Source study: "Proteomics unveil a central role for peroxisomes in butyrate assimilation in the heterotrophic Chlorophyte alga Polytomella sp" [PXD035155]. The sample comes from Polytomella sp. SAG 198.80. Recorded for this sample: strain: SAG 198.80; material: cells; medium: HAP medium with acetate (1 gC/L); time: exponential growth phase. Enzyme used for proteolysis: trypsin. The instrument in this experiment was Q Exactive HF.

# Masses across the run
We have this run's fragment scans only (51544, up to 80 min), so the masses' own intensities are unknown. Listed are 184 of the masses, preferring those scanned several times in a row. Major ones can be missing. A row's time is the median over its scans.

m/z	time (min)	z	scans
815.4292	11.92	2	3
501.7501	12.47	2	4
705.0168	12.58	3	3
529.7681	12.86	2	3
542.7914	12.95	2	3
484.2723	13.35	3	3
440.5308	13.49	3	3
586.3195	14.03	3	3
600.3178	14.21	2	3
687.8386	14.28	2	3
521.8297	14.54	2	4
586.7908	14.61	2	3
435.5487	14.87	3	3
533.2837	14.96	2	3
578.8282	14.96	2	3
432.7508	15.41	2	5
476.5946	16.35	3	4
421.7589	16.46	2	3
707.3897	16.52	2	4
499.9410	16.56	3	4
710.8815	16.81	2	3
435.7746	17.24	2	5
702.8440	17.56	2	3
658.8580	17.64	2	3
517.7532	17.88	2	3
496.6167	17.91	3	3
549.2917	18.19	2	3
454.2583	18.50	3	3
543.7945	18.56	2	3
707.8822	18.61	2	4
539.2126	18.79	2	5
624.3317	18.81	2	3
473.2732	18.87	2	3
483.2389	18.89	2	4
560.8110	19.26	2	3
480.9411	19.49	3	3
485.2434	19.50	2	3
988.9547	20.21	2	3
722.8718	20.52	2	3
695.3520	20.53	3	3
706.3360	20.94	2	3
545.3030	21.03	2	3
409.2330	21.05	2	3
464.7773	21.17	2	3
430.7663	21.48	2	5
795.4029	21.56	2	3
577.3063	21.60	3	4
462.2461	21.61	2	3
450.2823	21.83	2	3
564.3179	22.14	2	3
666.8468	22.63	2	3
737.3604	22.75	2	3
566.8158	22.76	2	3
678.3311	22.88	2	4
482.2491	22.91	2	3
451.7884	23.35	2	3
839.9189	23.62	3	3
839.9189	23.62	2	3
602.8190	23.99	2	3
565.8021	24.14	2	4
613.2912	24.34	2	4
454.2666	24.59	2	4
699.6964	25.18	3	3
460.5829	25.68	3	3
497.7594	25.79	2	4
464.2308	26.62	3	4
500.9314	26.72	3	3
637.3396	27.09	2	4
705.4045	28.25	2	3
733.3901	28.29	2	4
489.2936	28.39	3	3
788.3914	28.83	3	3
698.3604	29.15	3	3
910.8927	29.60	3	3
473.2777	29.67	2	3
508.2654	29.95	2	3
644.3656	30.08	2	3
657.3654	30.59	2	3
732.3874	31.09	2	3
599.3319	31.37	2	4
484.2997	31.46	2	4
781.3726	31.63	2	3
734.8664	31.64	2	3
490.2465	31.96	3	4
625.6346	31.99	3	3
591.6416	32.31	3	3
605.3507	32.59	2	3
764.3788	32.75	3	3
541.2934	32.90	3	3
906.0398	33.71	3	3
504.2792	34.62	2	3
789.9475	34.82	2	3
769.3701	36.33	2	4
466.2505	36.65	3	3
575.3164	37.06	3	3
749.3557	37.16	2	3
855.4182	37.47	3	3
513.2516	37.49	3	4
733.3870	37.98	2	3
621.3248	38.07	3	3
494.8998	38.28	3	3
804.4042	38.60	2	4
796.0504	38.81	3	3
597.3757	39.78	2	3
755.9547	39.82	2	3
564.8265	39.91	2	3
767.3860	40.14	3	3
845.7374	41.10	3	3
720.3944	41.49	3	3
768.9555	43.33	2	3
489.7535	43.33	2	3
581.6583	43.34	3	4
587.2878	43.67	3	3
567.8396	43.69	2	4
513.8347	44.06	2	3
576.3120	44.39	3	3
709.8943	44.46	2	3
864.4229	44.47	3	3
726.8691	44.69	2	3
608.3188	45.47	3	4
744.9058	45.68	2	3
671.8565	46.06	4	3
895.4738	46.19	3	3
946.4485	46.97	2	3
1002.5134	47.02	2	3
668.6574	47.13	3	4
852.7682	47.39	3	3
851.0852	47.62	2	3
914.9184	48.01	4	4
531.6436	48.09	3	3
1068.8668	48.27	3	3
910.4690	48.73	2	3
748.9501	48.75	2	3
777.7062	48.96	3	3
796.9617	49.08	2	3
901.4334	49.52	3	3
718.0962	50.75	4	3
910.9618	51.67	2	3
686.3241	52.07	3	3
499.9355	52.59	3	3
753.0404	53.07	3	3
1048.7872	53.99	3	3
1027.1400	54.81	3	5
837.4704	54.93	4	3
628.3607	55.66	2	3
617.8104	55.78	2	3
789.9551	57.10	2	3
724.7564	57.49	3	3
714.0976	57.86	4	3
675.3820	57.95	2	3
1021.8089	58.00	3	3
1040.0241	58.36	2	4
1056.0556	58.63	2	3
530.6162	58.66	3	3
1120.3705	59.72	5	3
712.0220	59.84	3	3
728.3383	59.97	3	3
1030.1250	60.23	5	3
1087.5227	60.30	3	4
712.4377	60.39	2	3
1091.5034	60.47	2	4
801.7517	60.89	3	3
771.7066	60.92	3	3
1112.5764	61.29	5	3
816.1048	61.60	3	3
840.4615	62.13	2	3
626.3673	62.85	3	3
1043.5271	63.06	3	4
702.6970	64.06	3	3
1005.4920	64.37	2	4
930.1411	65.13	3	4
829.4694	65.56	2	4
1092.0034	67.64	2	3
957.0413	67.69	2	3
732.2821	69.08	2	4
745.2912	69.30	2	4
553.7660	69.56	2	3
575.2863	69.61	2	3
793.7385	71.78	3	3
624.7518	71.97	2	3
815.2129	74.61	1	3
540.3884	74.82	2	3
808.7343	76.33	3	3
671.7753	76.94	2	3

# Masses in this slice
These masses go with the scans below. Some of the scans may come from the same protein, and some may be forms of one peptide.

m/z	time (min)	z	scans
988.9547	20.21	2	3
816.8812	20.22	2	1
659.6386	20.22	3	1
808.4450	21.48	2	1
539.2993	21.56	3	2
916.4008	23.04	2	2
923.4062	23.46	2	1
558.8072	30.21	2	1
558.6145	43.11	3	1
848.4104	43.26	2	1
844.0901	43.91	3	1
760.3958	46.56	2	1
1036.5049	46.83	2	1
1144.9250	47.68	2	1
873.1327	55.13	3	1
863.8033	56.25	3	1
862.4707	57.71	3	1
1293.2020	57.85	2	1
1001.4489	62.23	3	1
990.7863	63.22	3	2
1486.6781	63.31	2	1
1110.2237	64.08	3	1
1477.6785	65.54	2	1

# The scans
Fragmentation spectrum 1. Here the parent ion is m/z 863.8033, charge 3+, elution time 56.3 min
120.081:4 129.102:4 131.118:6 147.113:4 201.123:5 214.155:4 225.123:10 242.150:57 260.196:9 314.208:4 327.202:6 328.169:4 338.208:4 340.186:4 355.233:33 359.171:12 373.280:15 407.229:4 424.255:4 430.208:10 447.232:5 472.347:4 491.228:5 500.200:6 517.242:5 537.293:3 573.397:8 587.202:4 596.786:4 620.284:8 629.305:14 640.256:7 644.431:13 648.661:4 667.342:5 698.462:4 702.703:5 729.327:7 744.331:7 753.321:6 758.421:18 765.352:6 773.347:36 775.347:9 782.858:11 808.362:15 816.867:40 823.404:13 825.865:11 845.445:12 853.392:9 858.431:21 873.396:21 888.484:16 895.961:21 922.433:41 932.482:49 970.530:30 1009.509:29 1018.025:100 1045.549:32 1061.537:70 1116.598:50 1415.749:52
Peak labels: y(1) = 147.11; y(2) = 260.20; y(3) = 373.28; y(4) = 472.35; y(5) = 573.40; y(6) = 644.43; y(10) = 1116.60; y(13) = 1415.75; y(16)++ = 895.96; y(18)++ = 1018.03; y(19)++ = 1061.54; b(2) = 242.15; b(3) = 355.23; y(1)-H2O = 129.10; y(6)-NH3++ = 314.21; y(18)-NH3++ = 1009.51; b(2)-NH3 = 225.12; b(3)-NH3 = 338.21; a(2) = 214.16; internal LS = 201.12; internal PFN = 359.17; internal PFNA = 430.21; internal PFNAW(kyn) = 620.28; imm(F) = 120.08
Proposed sequence: LQLLSPFNAW(kyn)NGKDIEDATVLIK [likely]
Source protein: Aconitate hydratase (PPAR00522_LOCUS18565, A0A7S0YT76, Polytomella parva), if the peptide is right

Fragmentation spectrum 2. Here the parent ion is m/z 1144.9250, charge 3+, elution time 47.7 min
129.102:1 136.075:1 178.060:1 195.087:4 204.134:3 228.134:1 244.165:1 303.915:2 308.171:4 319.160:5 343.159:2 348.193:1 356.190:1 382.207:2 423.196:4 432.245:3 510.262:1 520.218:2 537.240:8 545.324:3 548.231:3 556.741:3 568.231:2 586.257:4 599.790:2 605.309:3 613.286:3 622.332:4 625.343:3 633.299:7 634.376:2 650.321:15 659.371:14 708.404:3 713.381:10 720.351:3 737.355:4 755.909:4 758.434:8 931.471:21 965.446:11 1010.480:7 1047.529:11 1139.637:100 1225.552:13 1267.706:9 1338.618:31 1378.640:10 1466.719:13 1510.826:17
Peak labels: y(2) = 204.13; y(3) = 319.16; y(4) = 432.25; y(5) = 545.32; y(6) = 659.37; y(7) = 758.43; y(11) = 1139.64; y(12)++ = 634.38; y(14) = 1510.83; y(14)++ = 755.91; b(2) = 195.09; b(3) = 308.17; b(4) = 423.20; b(5) = 537.24; b(6) = 650.32; b(7) = 737.36; b(9) = 965.45; b(10)++ = 556.74; b(11) = 1225.55; b(11)++ = 613.29; b(14) = 1466.72; y(1)-H2O = 129.10; b(5)-NH3 = 520.22; b(6)-NH3 = 633.30; b(10)-NH3++ = 548.23; b(13)-NH3 = 1378.64; a(6) = 622.33; internal NI = 228.13; internal LDN = 343.16; internal GAIN = 356.19; internal PNAV = 382.21
Proposed sequence: GHLDNISNNM(ox)LIGAINIDNEKPNAVVNLLN(deam)GK picked at isotope +1 [very likely]
Source protein: Aconitate hydratase (PPAR00522_LOCUS18565, A0A7S0YT76, Polytomella parva)

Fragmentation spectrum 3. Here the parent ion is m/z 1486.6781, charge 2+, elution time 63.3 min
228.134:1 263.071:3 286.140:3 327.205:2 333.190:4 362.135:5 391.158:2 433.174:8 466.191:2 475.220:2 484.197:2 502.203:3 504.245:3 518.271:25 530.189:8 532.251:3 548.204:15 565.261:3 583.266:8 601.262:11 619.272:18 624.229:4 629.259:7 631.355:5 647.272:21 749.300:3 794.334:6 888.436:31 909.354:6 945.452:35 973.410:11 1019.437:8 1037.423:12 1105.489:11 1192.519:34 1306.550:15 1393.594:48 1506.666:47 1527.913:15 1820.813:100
Peak labels: y(2) = 333.19; y(4) = 518.27; y(5) = 631.36; y(7) = 888.44; y(8) = 945.45; y(9) = 1105.49; y(10) = 1192.52; y(11) = 1306.55; y(12) = 1393.59; y(13) = 1506.67; y(17) = 1820.81; b(3) = 286.14; b(4) = 433.17; b(5) = 548.20; b(6) = 647.27; b(7) = 794.33; b(8) = 909.35; b(9) = 1037.42; b(5)-H2O = 530.19; b(6)-CH4SO = 583.27; b(6)-H2O = 629.26; a(6) = 619.27; internal IGG = 228.13; internal M(ox)D = 263.07; internal M(ox)DV = 362.14; internal FDQ = 391.16; internal IM(ox)DV = 475.22; internal FDQI = 504.25
Proposed sequence: DGIM(ox)DVFDQIGGTVLSNSC(cam)GPC(cam)IGQWK picked at isotope +2 [near certain]
Source protein: Aconitate hydratase (PPAR00522_LOCUS18565, A0A7S0YT76, Polytomella parva)

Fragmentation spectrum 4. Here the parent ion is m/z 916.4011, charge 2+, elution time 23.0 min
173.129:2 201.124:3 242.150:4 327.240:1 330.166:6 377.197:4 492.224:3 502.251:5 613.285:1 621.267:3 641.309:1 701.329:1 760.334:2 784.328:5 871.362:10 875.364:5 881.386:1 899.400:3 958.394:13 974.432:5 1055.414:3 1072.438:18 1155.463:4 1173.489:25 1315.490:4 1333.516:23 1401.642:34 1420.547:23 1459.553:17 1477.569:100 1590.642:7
Peak labels: y(3) = 377.20; y(4) = 492.22; y(5) = 621.27; y(6) = 784.33; y(7) = 871.36; y(8) = 958.39; y(9) = 1072.44; y(10) = 1173.49; y(11) = 1333.52; y(12) = 1420.55; y(13) = 1477.57; y(14) = 1590.64; b(3) = 242.15; y(9)-NH3 = 1055.41; y(13)-H2O = 1459.55; b(7)-H2O = 641.31
Proposed sequence: AGLIGSC(cam)TNSSYEDMAR [near certain]
Source protein: Aconitate hydratase (PPAR00522_LOCUS18565, A0A7S0YT76, Polytomella parva)

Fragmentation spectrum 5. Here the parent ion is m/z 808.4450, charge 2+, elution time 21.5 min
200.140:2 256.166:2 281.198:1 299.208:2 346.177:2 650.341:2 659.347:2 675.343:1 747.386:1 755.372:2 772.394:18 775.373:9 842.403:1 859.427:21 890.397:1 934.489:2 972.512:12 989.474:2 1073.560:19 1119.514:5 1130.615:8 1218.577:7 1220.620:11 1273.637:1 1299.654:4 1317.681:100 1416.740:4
Peak labels: y(6) = 675.34; y(7) = 772.39; y(8) = 859.43; y(9) = 972.51; y(10) = 1073.56; y(11) = 1220.62; y(12) = 1317.68; y(12)++ = 659.35; y(13) = 1416.74; b(2) = 200.14; b(3) = 299.21; y(7)-NH3 = 755.37; y(8)-NH3 = 842.40; y(12)-H2O++ = 650.34; b(3)-H2O = 281.20; internal PFT = 346.18
Proposed sequence: AKVPFTISPGSEQVR [near certain]
Source protein: Aconitate hydratase (PPAR00522_LOCUS18565, A0A7S0YT76, Polytomella parva)

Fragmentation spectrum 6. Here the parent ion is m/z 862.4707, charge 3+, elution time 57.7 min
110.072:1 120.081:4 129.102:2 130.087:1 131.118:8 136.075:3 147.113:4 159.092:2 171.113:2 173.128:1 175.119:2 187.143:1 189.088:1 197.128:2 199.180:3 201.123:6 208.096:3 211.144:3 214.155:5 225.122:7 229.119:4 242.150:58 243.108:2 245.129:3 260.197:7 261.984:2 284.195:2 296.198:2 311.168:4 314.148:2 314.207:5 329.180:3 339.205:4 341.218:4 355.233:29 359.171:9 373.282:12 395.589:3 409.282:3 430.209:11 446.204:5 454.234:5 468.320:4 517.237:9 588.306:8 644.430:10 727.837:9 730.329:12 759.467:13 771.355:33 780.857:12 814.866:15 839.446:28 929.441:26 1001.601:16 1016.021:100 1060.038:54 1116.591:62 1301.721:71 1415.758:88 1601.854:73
Peak labels: y(1) = 147.11; y(2) = 260.20; y(3) = 373.28; y(3)++ = 187.14; y(6) = 644.43; y(7) = 759.47; y(9) = 1001.60; y(12) = 1301.72; y(13) = 1415.76; y(14) = 1601.85; y(18)++ = 1016.02; b(2) = 242.15; b(3) = 355.23; b(4) = 468.32; y(1)-H2O = 129.10; y(1)-NH3 = 130.09; y(6)-NH3++ = 314.21; b(2)-NH3 = 225.12; a(2) = 214.16; internal LS-CO = 173.13; internal LS = 201.12; internal DI = 229.12; internal PF = 245.13; internal PFN = 359.17; internal PFNA = 430.21; internal SPFN = 446.20; internal PFNAWN = 730.33; imm(F) = 120.08; imm(W) = 159.09
Proposed sequence: LQLLSPFNAWNGKDIEDATVLIK [near certain]
Source protein: Aconitate hydratase (PPAR00522_LOCUS18565, A0A7S0YT76, Polytomella parva)

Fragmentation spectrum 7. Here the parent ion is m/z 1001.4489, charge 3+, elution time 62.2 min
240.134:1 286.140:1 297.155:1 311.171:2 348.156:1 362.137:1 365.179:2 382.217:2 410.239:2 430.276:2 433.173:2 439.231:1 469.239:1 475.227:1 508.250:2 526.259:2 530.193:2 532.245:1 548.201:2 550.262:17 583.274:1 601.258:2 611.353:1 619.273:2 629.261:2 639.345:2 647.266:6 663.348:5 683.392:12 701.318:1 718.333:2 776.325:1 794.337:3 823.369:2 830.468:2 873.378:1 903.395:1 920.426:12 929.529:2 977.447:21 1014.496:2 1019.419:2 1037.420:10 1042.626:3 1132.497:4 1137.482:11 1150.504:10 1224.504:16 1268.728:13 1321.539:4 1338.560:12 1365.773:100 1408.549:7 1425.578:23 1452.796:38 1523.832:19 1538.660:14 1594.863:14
Peak labels: y(2) = 365.18; y(4) = 550.26; y(5) = 663.35; y(6) = 823.37; y(7) = 920.43; y(8) = 977.45; y(9) = 1137.48; y(10) = 1224.50; y(11) = 1338.56; y(12) = 1425.58; y(13) = 1538.66; b(3) = 286.14; b(4) = 433.17; b(5) = 548.20; b(6) = 647.27; b(7) = 794.34; b(9) = 1037.42; b(10) = 1150.50; y(2)-NH3 = 348.16; y(3)-H2O = 475.23; y(7)-NH3 = 903.40; y(11)-NH3 = 1321.54; y(12)-NH3 = 1408.55; b(5)-H2O = 530.19; b(6)-CH4SO = 583.27; b(6)-H2O = 629.26; b(7)-H2O = 776.33; b(9)-H2O = 1019.42; b(10)-H2O = 1132.50; a(6) = 619.27; internal M(ox)DV = 362.14
Proposed sequence: DGIM(ox)DVFDQIGGTVLSNSC(cam)GPC(cam)IGQW(diox)K [very likely]
Source protein: Aconitate hydratase (PPAR00522_LOCUS18565, A0A7S0YT76, Polytomella parva)

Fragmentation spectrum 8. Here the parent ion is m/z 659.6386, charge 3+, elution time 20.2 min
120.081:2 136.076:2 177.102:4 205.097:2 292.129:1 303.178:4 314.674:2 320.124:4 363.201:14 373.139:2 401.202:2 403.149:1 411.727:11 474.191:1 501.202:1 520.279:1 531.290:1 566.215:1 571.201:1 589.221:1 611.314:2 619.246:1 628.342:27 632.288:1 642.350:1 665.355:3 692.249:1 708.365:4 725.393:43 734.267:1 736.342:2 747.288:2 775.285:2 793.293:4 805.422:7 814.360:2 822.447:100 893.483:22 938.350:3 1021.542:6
Peak labels: y(2) = 303.18; y(4) = 531.29; y(5) = 628.34; y(5)++ = 314.67; y(6) = 725.39; y(6)++ = 363.20; y(7) = 822.45; y(7)++ = 411.73; y(8) = 893.48; y(9) = 1021.54; b(2) = 205.10; b(3) = 320.12; b(7) = 692.25; b(8) = 793.29; y(5)-NH3 = 611.31; y(6)-NH3 = 708.37; y(7)-NH3 = 805.42; b(8)-H2O = 775.29; b(9)-H2O = 938.35; a(2) = 177.10; a(3) = 292.13; internal GEDT = 403.15; internal PPPVE = 520.28; imm(F) = 120.08; imm(Y) = 136.08
Proposed sequence: GFDAGEDTYQAPPPVEQR [near certain]
Source protein: Aconitate hydratase (PPAR00522_LOCUS18565, A0A7S0YT76, Polytomella parva)

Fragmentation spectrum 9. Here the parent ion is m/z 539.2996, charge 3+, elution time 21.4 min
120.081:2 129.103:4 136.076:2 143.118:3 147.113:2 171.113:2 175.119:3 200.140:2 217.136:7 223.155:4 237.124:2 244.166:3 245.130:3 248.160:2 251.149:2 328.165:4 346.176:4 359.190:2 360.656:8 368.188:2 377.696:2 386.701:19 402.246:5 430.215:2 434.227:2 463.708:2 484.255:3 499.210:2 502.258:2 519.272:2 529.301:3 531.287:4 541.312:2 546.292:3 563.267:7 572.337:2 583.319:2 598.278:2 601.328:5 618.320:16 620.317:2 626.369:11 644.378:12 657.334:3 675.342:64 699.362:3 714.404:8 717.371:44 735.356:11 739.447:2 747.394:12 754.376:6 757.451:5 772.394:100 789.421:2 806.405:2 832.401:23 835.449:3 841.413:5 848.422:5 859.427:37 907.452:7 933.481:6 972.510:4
Same neutral mass as scan 5, in a different charge state and at about the same time. The peaks in common include scan 5's b(2), y(6), y(7), y(8) and y(9).
Peak labels: y(1) = 175.12; y(3) = 402.25; y(4) = 531.29; y(5) = 618.32; y(6) = 675.34; y(7) = 772.39; y(7)++ = 386.70; y(8) = 859.43; y(8)++ = 430.22; y(9) = 972.51; b(2) = 200.14; b(6) = 644.38; y(6)-H2O = 657.33; y(7)-H2O = 754.38; y(7)-H2O++ = 377.70; y(8)-H2O = 841.41; b(6)-H2O = 626.37; b(7)-H2O = 739.45; internal PF = 245.13; internal PFT-H2O = 328.17; internal PFT = 346.18; internal PFTIS = 546.29; imm(F) = 120.08
Proposed sequence: AKVPFTISPGSEQVR [near certain]
Source protein: Aconitate hydratase (PPAR00522_LOCUS18565, A0A7S0YT76, Polytomella parva)

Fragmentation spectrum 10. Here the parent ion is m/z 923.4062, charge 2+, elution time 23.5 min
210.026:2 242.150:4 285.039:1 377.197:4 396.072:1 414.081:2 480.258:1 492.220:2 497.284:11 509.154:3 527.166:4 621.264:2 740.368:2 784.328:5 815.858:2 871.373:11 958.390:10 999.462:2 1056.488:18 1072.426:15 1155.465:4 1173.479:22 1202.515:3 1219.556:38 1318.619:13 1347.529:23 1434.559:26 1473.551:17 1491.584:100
Compared with scan 4, the neutral mass is about 14.01 Da heavier. Shared peaks include that scan's b(3), y(3), y(4), y(5), y(6), y(8), y(9) and y(10). Shifted by that mass: that scan's y(11) to 1347.53, y(12) to 1434.56, y(13) to 1491.58.
Peak labels: y(3) = 377.20; y(4) = 492.22; y(5) = 621.26; y(6) = 784.33; y(8) = 958.39; y(9) = 1072.43; y(10) = 1173.48; y(11) = 1347.53; y(12) = 1434.56; y(13) = 1491.58; b(3) = 242.15; y(10)-H2O = 1155.47
Proposed sequence: AGLIGSC(pam)TNSSYEDMAR [very likely]
Source protein: Aconitate hydratase (PPAR00522_LOCUS18565, A0A7S0YT76, Polytomella parva)

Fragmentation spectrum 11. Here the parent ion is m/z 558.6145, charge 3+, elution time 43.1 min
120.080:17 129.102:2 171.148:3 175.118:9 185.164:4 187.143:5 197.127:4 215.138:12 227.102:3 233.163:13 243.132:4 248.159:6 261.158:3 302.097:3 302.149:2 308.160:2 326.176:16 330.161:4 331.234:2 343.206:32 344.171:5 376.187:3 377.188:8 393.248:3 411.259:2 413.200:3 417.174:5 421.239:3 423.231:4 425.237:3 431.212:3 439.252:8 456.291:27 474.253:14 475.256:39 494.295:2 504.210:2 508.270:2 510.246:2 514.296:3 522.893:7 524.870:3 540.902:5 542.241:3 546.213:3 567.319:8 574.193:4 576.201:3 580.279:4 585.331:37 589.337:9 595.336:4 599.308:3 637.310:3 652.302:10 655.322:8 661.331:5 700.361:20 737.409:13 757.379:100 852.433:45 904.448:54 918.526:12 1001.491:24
Peak labels: y(1) = 175.12; y(3) = 343.21; y(4) = 456.29; y(5) = 585.33; y(6) = 700.36; y(7) = 757.38; y(8) = 904.45; y(9) = 1001.49; b(2) = 243.13; y(5)-H2O = 567.32; b(4)-H2O = 439.25; b(6)-H2O = 655.32; a(2) = 215.14; internal GDE = 302.10; internal PFG = 302.15; internal PFGD = 417.17; internal TLES = 431.21; internal PFGDE = 546.21; imm(F) = 120.08
Proposed sequence: EITLESPFGDELPAR [near certain]
Source protein: Aconitate hydratase (PPAR00522_LOCUS18565, A0A7S0YT76, Polytomella parva)

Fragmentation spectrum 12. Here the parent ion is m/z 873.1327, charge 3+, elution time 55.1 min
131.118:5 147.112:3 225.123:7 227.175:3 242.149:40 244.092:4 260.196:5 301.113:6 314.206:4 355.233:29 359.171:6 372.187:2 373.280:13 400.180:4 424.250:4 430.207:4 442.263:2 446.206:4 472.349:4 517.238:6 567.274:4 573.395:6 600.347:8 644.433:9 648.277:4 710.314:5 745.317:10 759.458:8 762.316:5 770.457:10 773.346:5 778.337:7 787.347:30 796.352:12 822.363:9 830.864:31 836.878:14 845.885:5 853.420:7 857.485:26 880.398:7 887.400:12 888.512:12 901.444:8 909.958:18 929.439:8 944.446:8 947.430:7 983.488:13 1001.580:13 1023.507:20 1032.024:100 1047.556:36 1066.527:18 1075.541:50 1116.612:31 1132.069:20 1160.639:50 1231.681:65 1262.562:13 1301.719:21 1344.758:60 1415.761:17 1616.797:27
Compared with scan 6, the neutral mass is about 31.99 Da heavier. Shared peaks include that scan's y(1), y(2), y(3), y(6), y(7), y(9), y(12) and y(13). Moved by the same mass, divided by the ion's charge: that scan's y(18)++ to 1032.02.
Peak labels: y(1) = 147.11; y(2) = 260.20; y(3) = 373.28; y(4) = 472.35; y(5) = 573.40; y(6) = 644.43; y(7) = 759.46; y(8) = 888.51; y(9) = 1001.58; y(10) = 1116.61; y(12) = 1301.72; y(13) = 1415.76; y(16)++ = 909.96; y(17)++ = 983.49; y(18)++ = 1032.02; y(19)++ = 1075.54; y(20)++ = 1132.07; b(2) = 242.15; b(3) = 355.23; b(14) = 1616.80; y(6)-NH3++ = 314.21; y(16)-NH3++ = 901.44; y(18)-NH3++ = 1023.51; y(19)-H2O++ = 1066.53; b(2)-NH3 = 225.12; internal LL = 227.18; internal PFN = 359.17; internal PFNA = 430.21; internal QLLS = 442.26; internal PFNAW(diox) = 648.28; internal PFNAW(diox)N = 762.32
Proposed sequence: LQLLSPFNAW(diox)NGKDIEDATVLIK [very likely]
Source protein: Aconitate hydratase (PPAR00522_LOCUS18565, A0A7S0YT76, Polytomella parva)

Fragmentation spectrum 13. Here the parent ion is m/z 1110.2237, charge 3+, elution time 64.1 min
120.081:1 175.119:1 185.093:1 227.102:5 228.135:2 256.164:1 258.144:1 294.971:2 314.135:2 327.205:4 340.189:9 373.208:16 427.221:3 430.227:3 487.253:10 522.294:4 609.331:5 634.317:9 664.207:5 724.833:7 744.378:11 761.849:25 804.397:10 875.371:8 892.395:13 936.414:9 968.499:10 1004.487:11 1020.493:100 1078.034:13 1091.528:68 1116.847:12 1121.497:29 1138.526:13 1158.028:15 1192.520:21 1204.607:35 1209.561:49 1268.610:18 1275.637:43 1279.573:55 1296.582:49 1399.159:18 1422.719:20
Peak labels: y(3) = 373.21; y(4) = 487.25; y(5) = 634.32; y(9) = 1020.49; y(10) = 1091.53; y(11) = 1204.61; y(12) = 1275.64; y(13) = 1422.72; y(18)++ = 968.50; b(9) = 892.40; b(11) = 1138.53; b(12) = 1209.56; b(13) = 1296.58; b(15)++ = 761.85; y(2)-H2O = 258.14; b(9)-NH3 = 875.37; b(11)-NH3 = 1121.50; b(12)-NH3 = 1192.52; b(13)-NH3 = 1279.57; internal SP = 185.09; internal PE = 227.10; internal AIA = 256.16; internal SPE = 314.14; imm(F) = 120.08
Proposed sequence: QDGNPATHAFVASPEIVTAFAIAGDLTFNPEK [very likely]
Source protein: Aconitate hydratase (PPAR00522_LOCUS18565, A0A7S0YT76, Polytomella parva)

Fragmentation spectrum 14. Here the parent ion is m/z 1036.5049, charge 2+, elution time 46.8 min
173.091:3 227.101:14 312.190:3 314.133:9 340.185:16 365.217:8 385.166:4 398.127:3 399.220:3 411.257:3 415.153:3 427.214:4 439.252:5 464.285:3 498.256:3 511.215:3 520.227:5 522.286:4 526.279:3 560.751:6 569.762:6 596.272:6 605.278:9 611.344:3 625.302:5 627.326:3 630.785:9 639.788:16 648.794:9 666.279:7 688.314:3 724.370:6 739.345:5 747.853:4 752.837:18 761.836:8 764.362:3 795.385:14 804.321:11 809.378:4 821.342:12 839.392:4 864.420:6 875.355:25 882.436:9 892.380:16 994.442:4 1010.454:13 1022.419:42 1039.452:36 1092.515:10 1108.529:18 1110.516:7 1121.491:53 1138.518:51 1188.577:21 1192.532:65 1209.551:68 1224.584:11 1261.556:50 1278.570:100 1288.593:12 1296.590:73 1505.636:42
Against scan 13, the neutral mass is about 1256.65 Da lighter. The peaks in common include scan 13's b(9), b(11), b(12), b(13) and b(15)++.
Peak labels: b(4) = 415.15; b(8) = 821.34; b(9) = 892.38; b(10) = 1039.45; b(10)++ = 520.23; b(11) = 1138.52; b(11)++ = 569.76; b(12) = 1209.55; b(12)++ = 605.28; b(13) = 1296.59; b(13)++ = 648.79; b(15)++ = 761.84; b(4)-NH3 = 398.13; b(7)-H2O = 666.28; b(8)-NH3 = 804.32; b(9)-NH3 = 875.36; b(10)-NH3 = 1022.42; b(10)-H2O++ = 511.22; b(11)-NH3 = 1121.49; b(11)-H2O++ = 560.75; b(12)-NH3 = 1192.53; b(12)-H2O++ = 596.27; b(13)-H2O = 1278.57; b(13)-H2O++ = 639.79; b(14)-H2O++ = 688.31; b(15)-NH3 = 1505.64; b(15)-H2O++ = 752.84; b(16)-H2O++ = 809.38; a(11) = 1110.52; internal AT = 173.09; internal PE = 227.10; internal SPE = 314.13; internal PEI = 340.19; internal ASPE = 385.17; internal SPEI = 427.21; internal PEIV = 439.25; internal PATHAF = 625.30
Proposed sequence: QDGNPATHAFVASPEIVTAF [very likely]
Source protein: Aconitate hydratase (PPAR00522_LOCUS18565, A0A7S0YT76, Polytomella parva)

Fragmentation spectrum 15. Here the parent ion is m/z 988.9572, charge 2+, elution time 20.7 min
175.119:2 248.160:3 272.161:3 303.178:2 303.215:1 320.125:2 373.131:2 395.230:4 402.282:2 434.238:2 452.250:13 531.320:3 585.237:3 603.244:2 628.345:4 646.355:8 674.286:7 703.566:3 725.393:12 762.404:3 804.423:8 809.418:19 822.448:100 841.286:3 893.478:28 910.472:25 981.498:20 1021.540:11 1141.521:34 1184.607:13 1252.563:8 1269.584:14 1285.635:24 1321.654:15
Same neutral mass as scan 8, in a different charge state. The peaks in common include that scan's b(3), y(2), y(5), y(6), y(7), y(8) and y(9).
Peak labels: y(1) = 175.12; y(2) = 303.18; y(5) = 628.35; y(6) = 725.39; y(7) = 822.45; y(8) = 893.48; y(9) = 1021.54; y(10) = 1184.61; b(3) = 320.13
Proposed sequence: GFDAGEDTYQAPPPVEQR [near certain]
Source protein: Aconitate hydratase (PPAR00522_LOCUS18565, A0A7S0YT76, Polytomella parva)

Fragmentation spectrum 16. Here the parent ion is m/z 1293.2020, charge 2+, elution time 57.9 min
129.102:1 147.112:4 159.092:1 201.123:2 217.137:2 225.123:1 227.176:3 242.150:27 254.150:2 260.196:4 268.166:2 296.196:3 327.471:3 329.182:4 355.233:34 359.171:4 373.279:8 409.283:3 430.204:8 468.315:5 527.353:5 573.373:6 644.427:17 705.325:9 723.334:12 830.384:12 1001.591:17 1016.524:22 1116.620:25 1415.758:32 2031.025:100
The same neutral mass as scan 6, at another charge and at about the same time. The peaks in common include scan 6's b(3), b(4), y(1), y(2), y(3), y(6), y(9) and y(13).
Peak labels: y(1) = 147.11; y(2) = 260.20; y(3) = 373.28; y(6) = 644.43; y(9) = 1001.59; y(10) = 1116.62; y(13) = 1415.76; y(18) = 2031.03; b(2) = 242.15; b(3) = 355.23; b(4) = 468.32; y(1)-H2O = 129.10; b(2)-NH3 = 225.12; internal LS = 201.12; internal LL = 227.18; internal PFN = 359.17; internal PFNA = 430.20; imm(W) = 159.09
Proposed sequence: LQLLSPFNAWNGKDIEDATVLIK [near certain]
Source protein: Aconitate hydratase (PPAR00522_LOCUS18565, A0A7S0YT76, Polytomella parva)

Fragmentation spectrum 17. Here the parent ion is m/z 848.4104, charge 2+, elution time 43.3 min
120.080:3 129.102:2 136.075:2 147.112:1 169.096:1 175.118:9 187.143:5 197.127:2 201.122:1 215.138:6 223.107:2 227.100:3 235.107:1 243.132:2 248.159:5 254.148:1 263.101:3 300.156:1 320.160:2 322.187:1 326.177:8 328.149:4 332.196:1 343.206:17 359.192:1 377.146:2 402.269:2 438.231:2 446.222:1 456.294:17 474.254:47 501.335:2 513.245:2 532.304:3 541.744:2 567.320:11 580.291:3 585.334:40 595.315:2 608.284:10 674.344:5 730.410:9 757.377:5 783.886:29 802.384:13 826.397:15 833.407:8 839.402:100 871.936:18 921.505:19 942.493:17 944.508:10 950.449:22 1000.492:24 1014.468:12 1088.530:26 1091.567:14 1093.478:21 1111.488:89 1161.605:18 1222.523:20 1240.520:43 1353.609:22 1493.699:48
Against scan 11, the neutral mass is about 21.98 Da heavier. Recurring here: scan 11's b(2), y(1), y(3), y(4), y(5) and y(7).
Peak labels: y(1) = 175.12; y(3) = 343.21; y(4) = 456.29; y(5) = 585.33; y(7) = 757.38; y(10) = 1088.53; y(14)++ = 783.89; b(2) = 243.13; b(5) = 608.28; b(10) = 1111.49; b(11) = 1240.52; b(12) = 1353.61; y(3)-NH3 = 326.18; y(5)-H2O = 567.32; b(10)-H2O = 1093.48; b(11)-H2O = 1222.52; a(2) = 215.14; a(5) = 580.29; precursor-H2O++ = 839.40; internal PA = 169.10; imm(F) = 120.08
Proposed sequence: EITLESPFGDELPAR and a sodium ion in place of a proton (+21.982 Da), position not fixed by the fragments [very likely]
Source protein: Aconitate hydratase (PPAR00522_LOCUS18565, A0A7S0YT76, Polytomella parva)

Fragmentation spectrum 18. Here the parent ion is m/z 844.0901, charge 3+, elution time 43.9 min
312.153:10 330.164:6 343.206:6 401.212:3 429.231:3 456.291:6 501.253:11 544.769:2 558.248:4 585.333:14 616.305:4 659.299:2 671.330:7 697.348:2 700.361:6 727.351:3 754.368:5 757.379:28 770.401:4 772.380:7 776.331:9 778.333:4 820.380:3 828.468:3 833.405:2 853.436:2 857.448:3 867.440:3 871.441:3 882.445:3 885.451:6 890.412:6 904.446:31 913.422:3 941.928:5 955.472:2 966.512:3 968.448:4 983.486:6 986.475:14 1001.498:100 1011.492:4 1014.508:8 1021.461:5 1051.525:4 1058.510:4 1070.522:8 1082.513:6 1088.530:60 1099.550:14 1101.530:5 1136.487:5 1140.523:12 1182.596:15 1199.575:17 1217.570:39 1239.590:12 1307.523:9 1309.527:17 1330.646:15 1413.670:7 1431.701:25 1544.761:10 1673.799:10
Relative to scan 11, the neutral mass is about 856.43 Da heavier. Recurring here: scan 11's y(3), y(4), y(5), y(6), y(7), y(8) and y(9). Shifted by that mass: that scan's b(2) to 1099.55 (b(11) here).
Peak labels: y(3) = 343.21; y(4) = 456.29; y(5) = 585.33; y(6) = 700.36; y(7) = 757.38; y(8) = 904.45; y(9) = 1001.50; y(9)++ = 501.25; y(10) = 1088.53; y(10)++ = 544.77; y(11) = 1217.57; y(12) = 1330.65; y(13) = 1431.70; y(20)++ = 1051.53; b(3) = 330.16; b(4) = 429.23; b(10) = 986.48; b(11) = 1099.55; y(9)-H2O = 983.49; y(10)-H2O = 1070.52; b(3)-H2O = 312.15; b(12)-H2O = 1182.60; internal PFGDEL = 659.30
Proposed sequence: DTLVGADGKEITLESPFGDELPAR [near certain]
Source protein: Aconitate hydratase (PPAR00522_LOCUS18565, A0A7S0YT76, Polytomella parva)

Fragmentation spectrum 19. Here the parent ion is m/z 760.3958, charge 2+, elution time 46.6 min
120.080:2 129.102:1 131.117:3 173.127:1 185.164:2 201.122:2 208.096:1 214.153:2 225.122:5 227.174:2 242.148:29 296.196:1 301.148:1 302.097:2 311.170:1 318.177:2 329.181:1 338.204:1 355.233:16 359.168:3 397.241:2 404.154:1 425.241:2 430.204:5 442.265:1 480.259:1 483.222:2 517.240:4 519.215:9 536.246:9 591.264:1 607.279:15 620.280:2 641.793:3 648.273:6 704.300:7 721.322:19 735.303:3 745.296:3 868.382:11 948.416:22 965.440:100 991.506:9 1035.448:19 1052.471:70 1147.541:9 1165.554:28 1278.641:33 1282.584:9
Against scan 12, the neutral mass is about 1097.60 Da lighter. Recurring here: scan 12's b(2) and b(3). Moved by the same mass, divided by the ion's charge: scan 12's y(18)++ to 483.22 (y(8)++ here).
Peak labels: y(3) = 318.18; y(4) = 536.25; y(5) = 607.28; y(6) = 721.32; y(7) = 868.38; y(8) = 965.44; y(8)++ = 483.22; y(9) = 1052.47; y(10) = 1165.55; y(11) = 1278.64; b(2) = 242.15; b(3) = 355.23; y(1)-H2O = 129.10; y(3)-NH3 = 301.15; y(4)-NH3 = 519.22; y(6)-NH3 = 704.30; y(8)-NH3 = 948.42; y(9)-NH3 = 1035.45; y(10)-H2O = 1147.54; b(2)-NH3 = 225.12; b(3)-NH3 = 338.20; a(2) = 214.15; internal LS-CO = 173.13; internal LS = 201.12; internal LL = 227.17; internal PFN = 359.17; internal NAW(diox) = 404.15; internal PFNA = 430.20; internal QLLS = 442.27; internal PFNAW(diox) = 648.27; imm(F) = 120.08
Proposed sequence: LQLLSPFNAW(diox)NGK [very likely]
Source protein: Aconitate hydratase (PPAR00522_LOCUS18565, A0A7S0YT76, Polytomella parva)

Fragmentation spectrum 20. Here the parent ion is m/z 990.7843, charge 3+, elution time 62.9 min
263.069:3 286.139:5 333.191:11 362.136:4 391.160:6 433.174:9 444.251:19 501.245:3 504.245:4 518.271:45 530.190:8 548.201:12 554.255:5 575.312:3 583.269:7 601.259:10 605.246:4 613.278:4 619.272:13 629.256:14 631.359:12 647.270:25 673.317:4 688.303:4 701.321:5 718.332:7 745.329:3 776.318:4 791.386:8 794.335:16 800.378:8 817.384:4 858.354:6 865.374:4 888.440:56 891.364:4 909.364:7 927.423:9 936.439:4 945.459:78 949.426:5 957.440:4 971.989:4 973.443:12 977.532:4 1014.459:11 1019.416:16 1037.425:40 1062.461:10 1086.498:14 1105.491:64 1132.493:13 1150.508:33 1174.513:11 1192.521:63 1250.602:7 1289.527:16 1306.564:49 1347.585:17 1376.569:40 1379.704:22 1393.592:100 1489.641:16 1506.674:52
Against scan 7, the neutral mass is about 31.99 Da lighter. Shared peaks include scan 7's b(3), b(4), b(5), b(6), b(7), b(9) and b(10). Shifted by that mass: scan 7's y(2) to 333.19, y(4) to 518.27, y(5) to 631.36, y(6) to 791.39, y(7) to 888.44.
Peak labels: y(2) = 333.19; y(4) = 518.27; y(5) = 631.36; y(6) = 791.39; y(7) = 888.44; y(8) = 945.46; y(9) = 1105.49; y(10) = 1192.52; y(11) = 1306.56; y(12) = 1393.59; y(13) = 1506.67; b(3) = 286.14; b(4) = 433.17; b(5) = 548.20; b(6) = 647.27; b(7) = 794.34; b(8) = 909.36; b(9) = 1037.43; b(10) = 1150.51; y(4)-NH3 = 501.25; y(10)-H2O = 1174.51; y(11)-NH3 = 1289.53; y(12)-NH3 = 1376.57; y(12)-H2O++ = 688.30; y(13)-NH3 = 1489.64; y(13)-NH3++ = 745.33; b(5)-H2O = 530.19; b(6)-CH4SO = 583.27; b(6)-H2O = 629.26; b(9)-H2O = 1019.42; b(10)-H2O = 1132.49; b(13)-H2O = 1347.59; a(6) = 619.27; internal M(ox)D = 263.07; internal M(ox)DV = 362.14; internal FDQ = 391.16; internal FDQI = 504.25
Proposed sequence: DGIM(ox)DVFDQIGGTVLSNSC(cam)GPC(cam)IGQWK [near certain]
Source protein: Aconitate hydratase (PPAR00522_LOCUS18565, A0A7S0YT76, Polytomella parva)

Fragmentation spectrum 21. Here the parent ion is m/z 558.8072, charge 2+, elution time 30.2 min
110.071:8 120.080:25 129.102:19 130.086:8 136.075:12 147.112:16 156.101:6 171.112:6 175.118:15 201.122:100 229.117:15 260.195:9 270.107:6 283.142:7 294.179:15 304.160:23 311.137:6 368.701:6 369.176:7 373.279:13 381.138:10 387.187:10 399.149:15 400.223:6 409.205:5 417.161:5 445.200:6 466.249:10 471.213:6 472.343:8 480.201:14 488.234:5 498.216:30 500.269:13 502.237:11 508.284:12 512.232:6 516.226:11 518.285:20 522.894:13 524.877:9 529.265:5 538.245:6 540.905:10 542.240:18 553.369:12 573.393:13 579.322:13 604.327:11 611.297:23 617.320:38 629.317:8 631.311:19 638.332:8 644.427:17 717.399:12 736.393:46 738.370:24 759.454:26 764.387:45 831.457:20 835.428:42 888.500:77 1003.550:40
Against scan 16, this peptide measures about 1468.79 Da lighter. Recurring here: that scan's y(1), y(2), y(3) and y(6).
Peak labels: y(1) = 147.11; y(2) = 260.20; y(3) = 373.28; y(4) = 472.34; y(5) = 573.39; y(6) = 644.43; y(7) = 759.45; y(8) = 888.50; b(2) = 229.12; y(1)-H2O = 129.10; y(1)-NH3 = 130.09; a(2) = 201.12; internal DATV = 387.19; internal EDAT = 417.16
Proposed sequence: DIEDATVLIK [near certain]
Source protein: Aconitate hydratase (PPAR00522_LOCUS18565, A0A7S0YT76, Polytomella parva)

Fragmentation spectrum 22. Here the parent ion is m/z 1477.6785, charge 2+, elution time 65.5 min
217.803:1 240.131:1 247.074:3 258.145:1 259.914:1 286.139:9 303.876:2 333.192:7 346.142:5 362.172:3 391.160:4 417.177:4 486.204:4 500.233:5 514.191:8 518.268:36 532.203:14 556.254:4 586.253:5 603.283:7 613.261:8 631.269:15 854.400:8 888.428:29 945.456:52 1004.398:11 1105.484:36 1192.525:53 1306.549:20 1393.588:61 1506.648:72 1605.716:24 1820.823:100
Relative to scan 20, this peptide measures about 15.99 Da lighter. The peaks in common include that scan's y(4), y(7), y(8), y(9), y(10), y(11), y(12) and y(13). Shifted by that mass: scan 20's b(4) to 417.18, b(5) to 532.20, b(6) to 631.27.
Peak labels: y(2) = 333.19; y(4) = 518.27; y(7) = 888.43; y(8) = 945.46; y(9) = 1105.48; y(10) = 1192.53; y(11) = 1306.55; y(12) = 1393.59; y(13) = 1506.65; y(14) = 1605.72; y(17) = 1820.82; b(3) = 286.14; b(4) = 417.18; b(5) = 532.20; b(6) = 631.27; b(5)-H2O = 514.19; b(6)-H2O = 613.26; b(9)-NH3 = 1004.40; a(3) = 258.15; internal MD = 247.07; internal MDV = 346.14; internal FDQ = 391.16; internal PC(cam)IGQ = 556.25
Proposed sequence: DGIMDVFDQIGGTVLSNSC(cam)GPC(cam)IGQWK [near certain]
Source protein: Aconitate hydratase (PPAR00522_LOCUS18565, A0A7S0YT76, Polytomella parva)

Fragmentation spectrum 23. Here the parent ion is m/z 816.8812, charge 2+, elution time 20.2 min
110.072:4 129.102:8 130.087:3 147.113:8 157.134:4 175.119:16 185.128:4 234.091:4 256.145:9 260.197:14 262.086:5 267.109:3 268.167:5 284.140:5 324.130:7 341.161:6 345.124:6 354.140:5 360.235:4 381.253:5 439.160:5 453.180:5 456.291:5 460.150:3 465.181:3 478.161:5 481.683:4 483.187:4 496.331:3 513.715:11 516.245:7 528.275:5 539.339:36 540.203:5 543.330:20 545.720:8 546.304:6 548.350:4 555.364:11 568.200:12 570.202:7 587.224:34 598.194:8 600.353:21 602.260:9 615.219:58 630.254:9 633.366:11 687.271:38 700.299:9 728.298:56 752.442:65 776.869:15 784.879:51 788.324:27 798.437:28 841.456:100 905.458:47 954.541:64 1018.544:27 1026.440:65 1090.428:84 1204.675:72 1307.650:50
Peak labels: y(1) = 147.11; y(2) = 260.20; y(4) = 543.33; y(5) = 600.35; y(8) = 905.46; y(9) = 1018.54; b(2) = 262.09; b(4) = 478.16; b(5) = 615.22; b(6) = 728.30; b(8)++ = 481.68; b(10) = 1090.43; b(10)++ = 545.72; y(1)-H2O = 129.10; y(1)-NH3 = 130.09; y(8)-CH4SO = 841.46; y(9)-CH4SO = 954.54; b(3)-H2O = 345.12; b(4)-H2O = 460.15; a(2) = 234.09; a(5) = 587.22; precursor-CH4SO++ = 784.88; internal GPW = 341.16; internal TDH = 354.14; imm(H) = 110.07
Proposed sequence: C(cam)TTDHISM(ox)AGPWLK [near certain]
Source protein: Aconitate hydratase (PPAR00522_LOCUS18565, A0A7S0YT76, Polytomella parva)

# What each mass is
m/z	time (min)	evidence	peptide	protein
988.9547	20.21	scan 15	GFDAGEDTYQAPPPVEQR	Aconitate hydratase (A0A7S0YT76)
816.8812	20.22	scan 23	C(cam)TTDHISM(ox)AGPWLK	Aconitate hydratase (A0A7S0YT76)
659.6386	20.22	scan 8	GFDAGEDTYQAPPPVEQR	Aconitate hydratase (A0A7S0YT76)
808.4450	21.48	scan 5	AKVPFTISPGSEQVR	Aconitate hydratase (A0A7S0YT76)
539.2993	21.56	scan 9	AKVPFTISPGSEQVR	Aconitate hydratase (A0A7S0YT76)
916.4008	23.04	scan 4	AGLIGSC(cam)TNSSYEDMAR	Aconitate hydratase (A0A7S0YT76)
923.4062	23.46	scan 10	AGLIGSC(pam)TNSSYEDMAR	Aconitate hydratase (A0A7S0YT76)
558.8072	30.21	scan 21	DIEDATVLIK	Aconitate hydratase (A0A7S0YT76)
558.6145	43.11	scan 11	EITLESPFGDELPAR	Aconitate hydratase (A0A7S0YT76)
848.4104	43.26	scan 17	EITLESPFGDELPAR with a sodium ion in place of a proton (+21.982 Da) (unlocalised)	Aconitate hydratase (A0A7S0YT76)
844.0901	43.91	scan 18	DTLVGADGKEITLESPFGDELPAR	Aconitate hydratase (A0A7S0YT76)
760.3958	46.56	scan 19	LQLLSPFNAW(diox)NGK	Aconitate hydratase (A0A7S0YT76)
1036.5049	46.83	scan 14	QDGNPATHAFVASPEIVTAF	Aconitate hydratase (A0A7S0YT76)
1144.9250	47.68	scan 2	GHLDNISNNM(ox)LIGAINIDNEKPNAVVNLLN(deam)GK picked at isotope +1	Aconitate hydratase (A0A7S0YT76)
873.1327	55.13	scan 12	LQLLSPFNAW(diox)NGKDIEDATVLIK	Aconitate hydratase (A0A7S0YT76)
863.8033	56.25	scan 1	LQLLSPFNAW(kyn)NGKDIEDATVLIK (uncertain)	Aconitate hydratase (A0A7S0YT76), if the peptide is right
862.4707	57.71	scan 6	LQLLSPFNAWNGKDIEDATVLIK	Aconitate hydratase (A0A7S0YT76)
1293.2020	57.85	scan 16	LQLLSPFNAWNGKDIEDATVLIK	Aconitate hydratase (A0A7S0YT76)
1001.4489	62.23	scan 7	DGIM(ox)DVFDQIGGTVLSNSC(cam)GPC(cam)IGQW(diox)K	Aconitate hydratase (A0A7S0YT76)
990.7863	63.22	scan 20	DGIM(ox)DVFDQIGGTVLSNSC(cam)GPC(cam)IGQWK	Aconitate hydratase (A0A7S0YT76)
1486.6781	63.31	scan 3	DGIM(ox)DVFDQIGGTVLSNSC(cam)GPC(cam)IGQWK picked at isotope +2	Aconitate hydratase (A0A7S0YT76)
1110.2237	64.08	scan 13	QDGNPATHAFVASPEIVTAFAIAGDLTFNPEK	Aconitate hydratase (A0A7S0YT76)
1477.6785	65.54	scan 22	DGIMDVFDQIGGTVLSNSC(cam)GPC(cam)IGQWK	Aconitate hydratase (A0A7S0YT76)

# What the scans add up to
- Scans 2, 3, 4, 5, 6, 7, 8, 9, 10, 11, 12, 13, 14, 15, 16, 17, 18, 19, 20, 21, 22 and 23: 13 peptides of Aconitate hydratase (PPAR00522_LOCUS18565, A0A7S0YT76, Polytomella parva). These scans cover residues 25-41, 56-70, 76-102, 126-199, 213-235, 240-253 and 256-287 of its 433 residues. Scan 1 may belong here too.